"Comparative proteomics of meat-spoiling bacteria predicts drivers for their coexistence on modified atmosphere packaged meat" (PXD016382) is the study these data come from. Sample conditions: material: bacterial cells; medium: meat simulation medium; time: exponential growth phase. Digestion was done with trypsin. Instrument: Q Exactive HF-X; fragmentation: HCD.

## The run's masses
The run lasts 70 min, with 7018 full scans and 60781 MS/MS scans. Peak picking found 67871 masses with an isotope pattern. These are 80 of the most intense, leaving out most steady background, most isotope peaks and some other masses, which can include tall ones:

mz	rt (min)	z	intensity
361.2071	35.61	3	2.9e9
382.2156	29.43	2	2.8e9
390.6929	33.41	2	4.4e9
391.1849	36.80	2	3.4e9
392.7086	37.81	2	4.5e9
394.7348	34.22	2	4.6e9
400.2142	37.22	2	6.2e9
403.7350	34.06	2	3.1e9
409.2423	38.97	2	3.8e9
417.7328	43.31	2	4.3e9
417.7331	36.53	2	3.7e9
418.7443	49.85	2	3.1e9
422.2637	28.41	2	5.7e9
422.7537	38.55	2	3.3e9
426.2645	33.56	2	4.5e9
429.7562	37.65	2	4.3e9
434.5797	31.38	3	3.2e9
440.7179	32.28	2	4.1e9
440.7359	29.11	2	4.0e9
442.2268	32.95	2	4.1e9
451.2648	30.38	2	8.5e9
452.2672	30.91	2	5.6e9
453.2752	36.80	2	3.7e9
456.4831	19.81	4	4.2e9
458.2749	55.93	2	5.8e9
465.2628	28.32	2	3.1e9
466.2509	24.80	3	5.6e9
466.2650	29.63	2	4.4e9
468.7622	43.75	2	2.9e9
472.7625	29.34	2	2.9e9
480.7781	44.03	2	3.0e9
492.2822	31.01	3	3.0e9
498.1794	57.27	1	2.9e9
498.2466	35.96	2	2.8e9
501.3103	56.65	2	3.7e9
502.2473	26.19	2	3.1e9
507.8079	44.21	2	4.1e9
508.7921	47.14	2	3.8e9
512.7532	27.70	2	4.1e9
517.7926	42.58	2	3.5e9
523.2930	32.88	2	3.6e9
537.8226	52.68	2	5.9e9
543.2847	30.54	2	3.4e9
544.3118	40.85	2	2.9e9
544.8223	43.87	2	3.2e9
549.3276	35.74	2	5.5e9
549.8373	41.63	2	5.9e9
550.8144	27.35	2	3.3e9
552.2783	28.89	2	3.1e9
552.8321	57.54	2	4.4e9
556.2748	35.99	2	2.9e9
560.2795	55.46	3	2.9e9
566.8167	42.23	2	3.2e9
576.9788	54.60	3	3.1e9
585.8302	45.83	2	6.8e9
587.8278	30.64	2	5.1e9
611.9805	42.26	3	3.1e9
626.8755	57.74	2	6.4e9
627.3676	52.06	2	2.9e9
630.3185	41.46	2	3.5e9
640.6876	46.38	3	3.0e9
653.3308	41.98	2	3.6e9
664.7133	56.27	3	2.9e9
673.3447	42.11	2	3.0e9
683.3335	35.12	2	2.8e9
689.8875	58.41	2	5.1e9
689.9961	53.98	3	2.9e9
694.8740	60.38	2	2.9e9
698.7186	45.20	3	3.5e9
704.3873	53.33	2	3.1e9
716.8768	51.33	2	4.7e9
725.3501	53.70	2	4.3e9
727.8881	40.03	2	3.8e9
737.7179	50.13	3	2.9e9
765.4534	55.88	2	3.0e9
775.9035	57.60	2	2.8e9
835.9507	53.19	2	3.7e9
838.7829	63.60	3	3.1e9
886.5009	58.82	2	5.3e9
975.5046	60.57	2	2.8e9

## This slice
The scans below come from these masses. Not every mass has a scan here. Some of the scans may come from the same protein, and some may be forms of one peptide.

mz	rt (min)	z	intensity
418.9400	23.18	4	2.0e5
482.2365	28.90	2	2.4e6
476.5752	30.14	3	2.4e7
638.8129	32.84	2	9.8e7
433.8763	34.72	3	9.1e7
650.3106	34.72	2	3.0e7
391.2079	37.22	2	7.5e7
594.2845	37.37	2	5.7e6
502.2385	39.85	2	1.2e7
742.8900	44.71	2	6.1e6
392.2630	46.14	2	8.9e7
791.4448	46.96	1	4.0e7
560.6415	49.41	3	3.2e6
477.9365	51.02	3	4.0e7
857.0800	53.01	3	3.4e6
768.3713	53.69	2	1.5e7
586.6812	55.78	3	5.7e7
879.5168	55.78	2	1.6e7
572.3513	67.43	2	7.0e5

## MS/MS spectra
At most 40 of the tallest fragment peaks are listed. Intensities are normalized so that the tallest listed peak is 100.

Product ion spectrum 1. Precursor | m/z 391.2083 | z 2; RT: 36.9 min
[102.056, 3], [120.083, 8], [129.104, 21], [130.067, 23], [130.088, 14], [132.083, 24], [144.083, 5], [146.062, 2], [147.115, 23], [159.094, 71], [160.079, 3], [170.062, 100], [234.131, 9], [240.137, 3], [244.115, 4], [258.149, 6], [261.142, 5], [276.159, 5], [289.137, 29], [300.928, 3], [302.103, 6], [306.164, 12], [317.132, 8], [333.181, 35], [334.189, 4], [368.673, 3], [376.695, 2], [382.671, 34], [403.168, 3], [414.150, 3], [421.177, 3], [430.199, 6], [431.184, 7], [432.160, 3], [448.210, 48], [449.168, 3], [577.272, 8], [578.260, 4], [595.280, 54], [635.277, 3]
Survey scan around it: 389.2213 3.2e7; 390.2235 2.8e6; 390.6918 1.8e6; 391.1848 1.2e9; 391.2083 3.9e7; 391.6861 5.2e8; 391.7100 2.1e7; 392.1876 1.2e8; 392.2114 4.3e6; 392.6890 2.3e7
Fragment matches: no assignments
What it could be: none found

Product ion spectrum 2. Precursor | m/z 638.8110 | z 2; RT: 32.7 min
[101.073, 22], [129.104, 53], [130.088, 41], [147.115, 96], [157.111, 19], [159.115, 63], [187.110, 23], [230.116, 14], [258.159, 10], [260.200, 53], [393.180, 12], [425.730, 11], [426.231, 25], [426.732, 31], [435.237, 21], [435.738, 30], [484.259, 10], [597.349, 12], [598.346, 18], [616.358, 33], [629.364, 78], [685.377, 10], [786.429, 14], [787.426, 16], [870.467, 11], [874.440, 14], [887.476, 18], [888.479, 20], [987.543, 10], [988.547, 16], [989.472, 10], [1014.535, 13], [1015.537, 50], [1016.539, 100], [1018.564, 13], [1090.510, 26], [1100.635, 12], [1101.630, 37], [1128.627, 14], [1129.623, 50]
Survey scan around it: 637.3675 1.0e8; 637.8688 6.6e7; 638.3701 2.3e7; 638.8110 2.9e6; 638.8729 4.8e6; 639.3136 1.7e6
Fragment matches: [(147.115, "y(1)"), (260.200, "y(2)"), (874.440, "y(8)"), (989.472, "y(9)"), (1090.510, "y(10)"), (187.110, "b(2)"), (129.104, "y(1)-H2O"), (130.088, "y(1)-NH3"), (159.115, "a(2)")]
What it could be:
* SVTDNDNDGVLK | probable, 90%

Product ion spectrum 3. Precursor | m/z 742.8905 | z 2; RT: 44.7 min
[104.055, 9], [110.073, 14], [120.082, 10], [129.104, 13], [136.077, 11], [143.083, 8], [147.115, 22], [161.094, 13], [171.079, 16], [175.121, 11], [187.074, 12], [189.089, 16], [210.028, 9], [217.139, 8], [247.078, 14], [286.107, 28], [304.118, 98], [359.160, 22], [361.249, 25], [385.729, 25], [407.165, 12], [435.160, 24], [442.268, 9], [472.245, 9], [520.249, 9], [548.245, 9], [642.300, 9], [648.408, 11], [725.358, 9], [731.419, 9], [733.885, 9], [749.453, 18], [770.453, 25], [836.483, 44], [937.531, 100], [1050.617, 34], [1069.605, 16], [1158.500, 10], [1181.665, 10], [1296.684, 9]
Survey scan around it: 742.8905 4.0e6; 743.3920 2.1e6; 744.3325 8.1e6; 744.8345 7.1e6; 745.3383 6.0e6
Fragment matches: [(147.115, "y(1)"), (361.249, "y(3)"), (749.453, "y(7)"), (836.483, "y(8)"), (937.531, "y(9)"), (1050.617, "y(10)"), (1181.665, "y(11)"), (1296.684, "y(12)"), (189.089, "b(2)"), (304.118, "b(3)"), (435.160, "b(4)"), (548.245, "b(5)"), (129.104, "y(1)-H2O"), (171.079, "b(2)-H2O"), (286.107, "b(3)-H2O"), (161.094, "a(2)"), (407.165, "a(4)"), (520.249, "a(5)"), (733.885, "precursor-H2O(2+)"), (247.078, "internal DM"), (104.055, "Imm-M")]
What it could be:
* STDMLTSTSTVTIK | confident, 99%

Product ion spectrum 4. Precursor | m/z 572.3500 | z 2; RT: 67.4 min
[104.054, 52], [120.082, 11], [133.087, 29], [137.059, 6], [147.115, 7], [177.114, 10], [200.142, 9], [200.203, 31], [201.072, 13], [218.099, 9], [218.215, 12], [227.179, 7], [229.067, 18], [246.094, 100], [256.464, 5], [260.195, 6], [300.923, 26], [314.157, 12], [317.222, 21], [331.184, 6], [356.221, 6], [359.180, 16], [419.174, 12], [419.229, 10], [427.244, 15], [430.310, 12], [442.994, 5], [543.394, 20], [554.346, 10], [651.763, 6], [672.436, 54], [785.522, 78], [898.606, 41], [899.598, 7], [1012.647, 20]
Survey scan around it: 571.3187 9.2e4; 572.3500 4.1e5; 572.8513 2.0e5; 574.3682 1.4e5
Fragment matches: [(147.115, "y(1)"), (317.222, "y(3)"), (430.310, "y(4)"), (543.394, "y(5)"), (672.436, "y(6)"), (785.522, "y(7)"), (898.606, "y(8)"), (1012.647, "y(9)"), (246.094, "b(2)"), (359.180, "b(3)"), (229.067, "b(2)-NH3"), (218.099, "a(2)"), (331.184, "a(3)"), (227.179, "internal II"), (356.221, "internal IIE"), (104.054, "Imm-M")]
What it could be:
* MNIIELLGLK | confident, 99%

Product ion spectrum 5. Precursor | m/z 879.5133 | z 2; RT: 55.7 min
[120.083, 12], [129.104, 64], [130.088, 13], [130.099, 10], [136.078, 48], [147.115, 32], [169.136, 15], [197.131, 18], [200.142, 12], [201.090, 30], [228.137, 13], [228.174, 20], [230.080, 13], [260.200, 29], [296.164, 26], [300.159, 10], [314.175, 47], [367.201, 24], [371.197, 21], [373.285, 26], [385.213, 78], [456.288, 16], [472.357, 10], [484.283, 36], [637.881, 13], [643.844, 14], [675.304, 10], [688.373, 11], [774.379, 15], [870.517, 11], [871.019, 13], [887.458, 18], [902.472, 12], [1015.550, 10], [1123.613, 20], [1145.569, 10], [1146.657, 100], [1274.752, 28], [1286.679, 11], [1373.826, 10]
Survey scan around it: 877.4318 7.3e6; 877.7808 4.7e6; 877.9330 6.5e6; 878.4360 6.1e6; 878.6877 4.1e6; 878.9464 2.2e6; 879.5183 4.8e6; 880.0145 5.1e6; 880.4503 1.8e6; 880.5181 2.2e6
Fragment matches: [(147.115, "y(1)"), (260.200, "y(2)"), (373.285, "y(3)"), (472.357, "y(4)"), (1146.657, "y(10)"), (1274.752, "y(11)"), (637.881, "y(11)(2+)"), (1373.826, "y(12)"), (201.090, "b(2)"), (314.175, "b(3)"), (385.213, "b(4)"), (484.283, "b(5)"), (1123.613, "b(11)"), (1286.679, "b(12)"), (643.844, "b(12)(2+)"), (129.104, "y(1)-H2O"), (130.088, "y(1)-NH3"), (296.164, "b(3)-H2O"), (367.201, "b(4)-H2O"), (456.288, "a(5)"), (870.517, "precursor-H2O(2+)"), (228.174, "internal VK"), (675.304, "internal PADDLY"), (136.078, "Imm-Y"), (871.019, "precursor-H2O(2+)+i")]
What it could be:
* EALAVKPADDLYVLIK | probable, 90%

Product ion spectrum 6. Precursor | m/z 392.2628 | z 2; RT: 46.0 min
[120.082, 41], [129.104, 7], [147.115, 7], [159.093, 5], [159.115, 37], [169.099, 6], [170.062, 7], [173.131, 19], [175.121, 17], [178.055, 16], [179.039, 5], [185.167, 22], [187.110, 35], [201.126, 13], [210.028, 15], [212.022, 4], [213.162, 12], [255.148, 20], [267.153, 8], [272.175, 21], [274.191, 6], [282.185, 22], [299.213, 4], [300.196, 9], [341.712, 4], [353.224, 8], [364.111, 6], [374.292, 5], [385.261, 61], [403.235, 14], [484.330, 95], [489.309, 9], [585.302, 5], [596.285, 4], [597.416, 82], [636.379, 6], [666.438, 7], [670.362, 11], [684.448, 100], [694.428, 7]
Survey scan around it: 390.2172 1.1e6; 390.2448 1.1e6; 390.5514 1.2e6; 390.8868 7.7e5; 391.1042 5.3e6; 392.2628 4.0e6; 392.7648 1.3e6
Fragment matches: [(175.121, "y(1)"), (272.175, "y(2)"), (385.261, "y(3)"), (484.330, "y(4)"), (597.416, "y(5)"), (299.213, "y(5)(2+)"), (684.448, "y(6)"), (187.110, "b(2)"), (300.196, "b(3)"), (255.148, "y(2)-NH3"), (666.438, "y(6)-H2O"), (169.099, "b(2)-H2O"), (282.185, "b(3)-H2O"), (159.115, "a(2)"), (173.131, "internal SL-CO"), (185.167, "internal LV-CO"), (201.126, "internal SL"), (213.162, "internal LV")]
What it could be:
* VSLVLPR | confident, 99%

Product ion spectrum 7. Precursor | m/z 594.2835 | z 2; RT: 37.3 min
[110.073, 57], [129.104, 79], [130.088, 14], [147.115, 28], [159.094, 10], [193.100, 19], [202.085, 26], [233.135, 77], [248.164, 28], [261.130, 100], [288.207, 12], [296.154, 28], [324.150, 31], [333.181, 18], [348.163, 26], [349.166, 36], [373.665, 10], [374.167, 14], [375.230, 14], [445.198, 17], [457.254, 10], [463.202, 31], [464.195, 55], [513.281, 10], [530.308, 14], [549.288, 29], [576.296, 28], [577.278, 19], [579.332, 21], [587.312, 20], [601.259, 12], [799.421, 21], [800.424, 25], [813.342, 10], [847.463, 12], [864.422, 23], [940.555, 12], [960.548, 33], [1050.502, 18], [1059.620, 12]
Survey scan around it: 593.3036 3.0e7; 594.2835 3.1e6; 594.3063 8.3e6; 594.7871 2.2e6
Fragment matches: [(147.115, "y(1)"), (375.230, "y(3)"), (587.312, "y(5)"), (864.422, "y(7)"), (1050.502, "y(8)"), (324.150, "b(2)"), (601.259, "b(4)"), (813.342, "b(6)"), (129.104, "y(1)-H2O"), (130.088, "y(1)-NH3"), (296.154, "a(2)"), (464.195, "internal WYN"), (110.073, "Imm-H"), (159.094, "Imm-W")]
What it could be:
* HWYNPDLDK | confident, 99%
Another precursor seems to contribute: KVLANLSVDTK, 2+, precursor 594.36. Ions: y(2) 248.164, y(8) 847.463, b(9) 940.555, y(9) 960.548, y(10) 1059.620

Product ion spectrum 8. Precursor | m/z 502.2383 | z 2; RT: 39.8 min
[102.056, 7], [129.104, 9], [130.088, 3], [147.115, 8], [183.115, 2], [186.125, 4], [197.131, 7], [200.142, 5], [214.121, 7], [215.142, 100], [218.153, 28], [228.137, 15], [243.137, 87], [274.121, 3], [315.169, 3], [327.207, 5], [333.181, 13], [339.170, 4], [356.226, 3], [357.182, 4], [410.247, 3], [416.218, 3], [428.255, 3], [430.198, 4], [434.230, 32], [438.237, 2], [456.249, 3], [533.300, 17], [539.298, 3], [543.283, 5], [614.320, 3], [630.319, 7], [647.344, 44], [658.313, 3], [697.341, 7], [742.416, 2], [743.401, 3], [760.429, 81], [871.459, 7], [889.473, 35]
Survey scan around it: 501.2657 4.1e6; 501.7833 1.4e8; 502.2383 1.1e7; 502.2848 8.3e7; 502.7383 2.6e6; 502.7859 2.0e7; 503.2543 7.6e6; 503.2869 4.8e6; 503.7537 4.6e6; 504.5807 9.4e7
Fragment matches: [(243.137, "b(2)"), (215.142, "a(2)"), (102.056, "Imm-E")]
What it could be:
* LEYEFM(+15.99)R | possible, 60%

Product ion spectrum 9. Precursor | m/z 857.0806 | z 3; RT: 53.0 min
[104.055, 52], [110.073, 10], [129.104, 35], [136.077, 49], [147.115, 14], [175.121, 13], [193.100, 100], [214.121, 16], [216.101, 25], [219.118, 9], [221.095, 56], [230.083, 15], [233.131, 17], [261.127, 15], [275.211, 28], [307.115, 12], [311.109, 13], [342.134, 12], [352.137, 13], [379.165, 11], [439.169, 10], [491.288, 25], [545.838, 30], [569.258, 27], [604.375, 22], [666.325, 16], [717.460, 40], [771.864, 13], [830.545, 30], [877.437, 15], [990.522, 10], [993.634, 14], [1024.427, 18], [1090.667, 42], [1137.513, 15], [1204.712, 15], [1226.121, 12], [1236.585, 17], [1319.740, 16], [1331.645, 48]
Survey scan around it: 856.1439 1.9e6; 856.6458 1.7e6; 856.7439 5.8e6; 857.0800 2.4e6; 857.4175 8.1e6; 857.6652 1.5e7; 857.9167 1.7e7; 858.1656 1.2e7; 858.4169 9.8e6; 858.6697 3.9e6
Fragment matches: no assignments
What it could be: unidentified

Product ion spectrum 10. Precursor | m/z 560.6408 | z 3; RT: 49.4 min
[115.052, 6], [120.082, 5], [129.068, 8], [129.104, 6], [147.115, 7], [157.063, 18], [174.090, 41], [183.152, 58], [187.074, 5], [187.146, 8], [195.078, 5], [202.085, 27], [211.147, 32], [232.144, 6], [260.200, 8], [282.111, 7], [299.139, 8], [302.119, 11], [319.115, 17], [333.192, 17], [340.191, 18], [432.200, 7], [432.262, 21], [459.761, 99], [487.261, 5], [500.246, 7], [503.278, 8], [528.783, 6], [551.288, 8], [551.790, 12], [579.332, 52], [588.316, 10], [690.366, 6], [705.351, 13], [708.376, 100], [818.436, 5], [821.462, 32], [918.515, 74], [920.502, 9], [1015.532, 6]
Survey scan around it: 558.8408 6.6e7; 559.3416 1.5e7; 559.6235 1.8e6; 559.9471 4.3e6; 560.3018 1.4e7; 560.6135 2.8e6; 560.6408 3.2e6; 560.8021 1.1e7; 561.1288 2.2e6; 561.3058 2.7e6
Fragment matches: [(588.316, "y(5)"), (187.074, "b(2)"), (690.366, "y(12)-NH3(2+)"), (120.082, "Imm-F")]
What it could be:
* ADPFIHGQLIGNIER | possible, 60%

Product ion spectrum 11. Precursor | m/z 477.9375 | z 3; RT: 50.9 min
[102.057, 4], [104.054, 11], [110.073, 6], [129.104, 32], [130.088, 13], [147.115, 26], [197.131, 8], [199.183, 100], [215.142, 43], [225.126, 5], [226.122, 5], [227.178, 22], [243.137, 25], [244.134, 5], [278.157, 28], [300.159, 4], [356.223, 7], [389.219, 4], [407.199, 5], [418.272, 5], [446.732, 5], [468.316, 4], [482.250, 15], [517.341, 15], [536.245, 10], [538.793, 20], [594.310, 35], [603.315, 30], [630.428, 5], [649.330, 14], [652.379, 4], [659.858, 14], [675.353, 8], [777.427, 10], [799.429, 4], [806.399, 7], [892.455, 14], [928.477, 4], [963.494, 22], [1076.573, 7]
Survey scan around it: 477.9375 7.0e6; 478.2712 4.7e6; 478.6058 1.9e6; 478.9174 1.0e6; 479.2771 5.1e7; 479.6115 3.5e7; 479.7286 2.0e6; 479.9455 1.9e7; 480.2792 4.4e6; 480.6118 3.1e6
Fragment matches: [(147.115, "y(1)"), (278.157, "y(2)"), (407.199, "y(3)"), (536.245, "y(4)"), (649.330, "y(5)"), (777.427, "y(6)"), (389.219, "y(6)(2+)"), (892.455, "y(7)"), (446.732, "y(7)(2+)"), (963.494, "y(8)"), (482.250, "y(8)(2+)"), (1076.573, "y(9)"), (538.793, "y(9)(2+)"), (603.315, "y(10)(2+)"), (659.858, "y(11)(2+)"), (227.178, "b(2)"), (356.223, "b(3)"), (129.104, "y(1)-H2O"), (130.088, "y(1)-NH3"), (594.310, "y(10)-H2O(2+)"), (199.183, "a(2)"), (215.142, "internal IE-CO"), (225.126, "internal IE-H2O"), (243.137, "internal IE"), (244.134, "internal DK"), (300.159, "internal LAD"), (102.057, "Imm-E"), (104.054, "Imm-M")]
What it could be:
* LIELADKLEEMK | confident, 99%

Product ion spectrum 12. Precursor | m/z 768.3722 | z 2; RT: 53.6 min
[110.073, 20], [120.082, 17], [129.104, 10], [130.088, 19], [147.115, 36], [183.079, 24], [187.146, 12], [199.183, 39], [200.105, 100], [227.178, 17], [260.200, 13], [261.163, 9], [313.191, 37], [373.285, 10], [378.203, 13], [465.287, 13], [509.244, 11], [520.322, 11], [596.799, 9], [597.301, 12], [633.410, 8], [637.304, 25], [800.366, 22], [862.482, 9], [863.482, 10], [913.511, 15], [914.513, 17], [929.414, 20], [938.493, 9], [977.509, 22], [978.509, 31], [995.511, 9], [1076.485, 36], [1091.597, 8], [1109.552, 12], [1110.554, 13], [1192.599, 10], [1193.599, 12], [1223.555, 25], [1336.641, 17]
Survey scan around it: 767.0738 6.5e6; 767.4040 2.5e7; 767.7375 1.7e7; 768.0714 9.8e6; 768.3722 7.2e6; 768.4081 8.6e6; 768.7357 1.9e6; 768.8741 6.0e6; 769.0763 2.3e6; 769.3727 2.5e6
Fragment matches: [(147.115, "y(1)"), (378.203, "y(4)"), (509.244, "y(5)"), (637.304, "y(7)"), (800.366, "y(8)"), (929.414, "y(9)"), (1076.485, "y(10)"), (1223.555, "y(11)"), (1336.641, "y(12)"), (200.105, "b(2)"), (313.191, "b(3)"), (129.104, "y(1)-H2O"), (130.088, "y(1)-NH3"), (183.079, "b(2)-NH3"), (261.163, "internal LF"), (120.082, "Imm-F")]
What it could be:
* AQLFFEYGAMSSGK | confident, 99%
Another precursor seems to contribute: IITHPNFNGNTLDNDIM(+15.99)LIK, 3+, precursor 767.07. Ions: b(2) 227.178, y(2) 260.200, y(3) 373.285, b(4) 465.287, y(4) 520.322, y(5) 633.410, y(7) 862.482, y(8) 977.509

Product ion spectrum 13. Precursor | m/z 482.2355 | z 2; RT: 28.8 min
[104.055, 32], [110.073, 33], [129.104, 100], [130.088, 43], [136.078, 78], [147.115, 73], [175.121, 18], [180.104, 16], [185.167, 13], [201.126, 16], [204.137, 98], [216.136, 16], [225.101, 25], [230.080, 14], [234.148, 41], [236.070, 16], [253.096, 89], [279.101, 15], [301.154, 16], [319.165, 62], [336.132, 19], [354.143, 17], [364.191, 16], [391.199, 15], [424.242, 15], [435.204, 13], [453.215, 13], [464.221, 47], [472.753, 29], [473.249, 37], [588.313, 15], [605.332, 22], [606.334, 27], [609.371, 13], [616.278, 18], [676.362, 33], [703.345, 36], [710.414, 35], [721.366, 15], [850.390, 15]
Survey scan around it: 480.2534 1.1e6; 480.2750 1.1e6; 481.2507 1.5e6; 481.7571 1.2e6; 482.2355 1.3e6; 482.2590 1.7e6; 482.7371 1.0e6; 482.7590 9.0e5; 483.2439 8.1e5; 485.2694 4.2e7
Fragment matches: no assignments
What it could be: unassigned

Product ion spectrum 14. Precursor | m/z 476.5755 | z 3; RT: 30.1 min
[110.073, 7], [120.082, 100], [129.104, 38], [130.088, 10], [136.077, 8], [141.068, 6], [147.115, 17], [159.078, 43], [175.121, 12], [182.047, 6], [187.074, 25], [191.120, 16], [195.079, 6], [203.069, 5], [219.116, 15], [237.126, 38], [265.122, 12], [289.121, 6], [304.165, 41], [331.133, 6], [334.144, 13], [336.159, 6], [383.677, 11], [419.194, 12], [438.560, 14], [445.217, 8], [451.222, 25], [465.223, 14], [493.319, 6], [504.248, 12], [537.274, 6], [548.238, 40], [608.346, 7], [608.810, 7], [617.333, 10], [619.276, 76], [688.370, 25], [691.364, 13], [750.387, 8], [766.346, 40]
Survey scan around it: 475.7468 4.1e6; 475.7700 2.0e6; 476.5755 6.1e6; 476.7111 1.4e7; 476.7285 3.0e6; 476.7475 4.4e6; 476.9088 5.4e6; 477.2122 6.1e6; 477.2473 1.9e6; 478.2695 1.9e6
Fragment matches: [(147.115, "y(1)"), (493.319, "y(4)"), (608.346, "y(5)"), (608.810, "y(10)(2+)"), (129.104, "y(1)-H2O"), (130.088, "y(1)-NH3"), (195.079, "b(2)-NH3"), (110.073, "Imm-H"), (120.082, "Imm-F")]
What it could be:
* NPNDEHLDFAKK | probable, 90%

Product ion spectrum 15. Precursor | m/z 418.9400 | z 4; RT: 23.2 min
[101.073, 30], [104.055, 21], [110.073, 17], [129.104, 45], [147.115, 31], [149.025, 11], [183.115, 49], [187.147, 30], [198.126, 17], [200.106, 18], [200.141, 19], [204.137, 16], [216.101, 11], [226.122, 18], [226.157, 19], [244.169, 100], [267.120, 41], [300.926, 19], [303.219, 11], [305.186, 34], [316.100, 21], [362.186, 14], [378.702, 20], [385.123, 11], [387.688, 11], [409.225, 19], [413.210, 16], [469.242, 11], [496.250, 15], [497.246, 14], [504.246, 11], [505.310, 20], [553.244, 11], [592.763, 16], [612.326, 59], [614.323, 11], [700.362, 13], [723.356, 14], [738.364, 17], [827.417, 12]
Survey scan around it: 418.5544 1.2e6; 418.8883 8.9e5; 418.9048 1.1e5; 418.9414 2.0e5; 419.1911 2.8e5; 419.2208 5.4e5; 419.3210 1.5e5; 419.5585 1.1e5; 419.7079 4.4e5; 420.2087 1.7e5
Fragment matches: no assignments
What it could be: no confident match

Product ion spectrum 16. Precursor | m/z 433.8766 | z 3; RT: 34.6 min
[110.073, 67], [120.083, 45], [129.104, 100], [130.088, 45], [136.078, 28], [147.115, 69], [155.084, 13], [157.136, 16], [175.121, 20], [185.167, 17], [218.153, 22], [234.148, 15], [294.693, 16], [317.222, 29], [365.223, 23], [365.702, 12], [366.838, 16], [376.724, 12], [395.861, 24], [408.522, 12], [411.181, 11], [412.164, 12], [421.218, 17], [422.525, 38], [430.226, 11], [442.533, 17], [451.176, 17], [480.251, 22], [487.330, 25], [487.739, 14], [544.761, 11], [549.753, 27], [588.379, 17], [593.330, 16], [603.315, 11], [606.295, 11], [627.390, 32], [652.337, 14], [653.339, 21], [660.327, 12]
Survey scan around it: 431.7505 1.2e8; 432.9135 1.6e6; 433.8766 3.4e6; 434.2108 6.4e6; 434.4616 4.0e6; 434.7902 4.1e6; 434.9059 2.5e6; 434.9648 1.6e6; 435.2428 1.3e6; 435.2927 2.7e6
Relative to scan 14, this peptide measures about 128.10 Da lighter. Recurring here: that scan's y(1). Shifted by that mass, divided by the ion's charge: that scan's y(4) to 365.223 (y(3) here), y(5) to 480.251 (y(4) here), y(10)(2+) to 544.761 (y(9)(2+) here).
Fragment matches: [(147.115, "y(1)"), (218.153, "y(2)"), (365.223, "y(3)"), (480.251, "y(4)"), (365.702, "y(6)(2+)"), (430.226, "y(7)(2+)"), (487.739, "y(8)(2+)"), (544.761, "y(9)(2+)"), (395.861, "y(10)(3+)"), (129.104, "y(1)-H2O"), (130.088, "y(1)-NH3"), (421.218, "y(7)-H2O(2+)"), (110.073, "Imm-H"), (120.083, "Imm-F")]
What it could be:
* NPNDEHLDFAK | confident, 99%

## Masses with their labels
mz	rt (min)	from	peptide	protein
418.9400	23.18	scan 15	unassigned	-
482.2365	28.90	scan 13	unassigned	-
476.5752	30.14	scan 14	NPNDEHLDFAKK	Cof-type HAD-IIB family hydrolase (A0AB35FYK7)
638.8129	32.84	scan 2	SVTDNDNDGVLK	Cof-type HAD-IIB family hydrolase (A0AB35FYK7)
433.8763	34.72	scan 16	NPNDEHLDFAK	Cof-type HAD-IIB family hydrolase (A0AB35FYK7)
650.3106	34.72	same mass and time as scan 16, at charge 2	NPNDEHLDFAK	Cof-type HAD-IIB family hydrolase (A0AB35FYK7)
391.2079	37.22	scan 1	unassigned	-
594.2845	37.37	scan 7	HWYNPDLDK	tdk
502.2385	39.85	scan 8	LEYEFM(+15.99)R (uncertain)	Cof-type HAD-IIB family hydrolase (A0AB35FYK7), if the peptide is right
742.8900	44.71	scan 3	STDMLTSTSTVTIK	PaaI family thioesterase (A0AB35FYL8)
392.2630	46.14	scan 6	VSLVLPR	Cof-type HAD-IIB family hydrolase (A0AB35FYK7)
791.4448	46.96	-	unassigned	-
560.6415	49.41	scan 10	ADPFIHGQLIGNIER (uncertain)	Uncharacterized protein (A0ABS7V3T7), if the peptide is right
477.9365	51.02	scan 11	LIELADKLEEMK	tdk
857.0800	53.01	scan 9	unassigned	-
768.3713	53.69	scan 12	AQLFFEYGAMSSGK	tdk
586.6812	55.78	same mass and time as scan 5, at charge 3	EALAVKPADDLYVLIK	tdk
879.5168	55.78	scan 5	EALAVKPADDLYVLIK	tdk
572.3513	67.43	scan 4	MNIIELLGLK	PaaI family thioesterase (A0AB35FYL8)

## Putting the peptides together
- Scans 2, 6, 14 and 16: 4 peptides of Cof-type HAD-IIB family hydrolase (KII88_03055, A0AB35FYK7). These scans cover residues 121-132, 153-159 and 250-261 of its 267 residues. Scan 8 may belong here too.
- Scans 3 and 4: 2 peptides of PaaI family thioesterase (KII88_03955, A0AB35FYL8). These scans cover residues 1-10 and 105-118 of its 124 residues.
- Scans 5, 7, 11 and 12: 4 peptides of Thymidine kinase (tdk, A0AB35G1E4). These scans cover residues 2-15, 58-73, 130-141 and 184-192 of its 200 residues.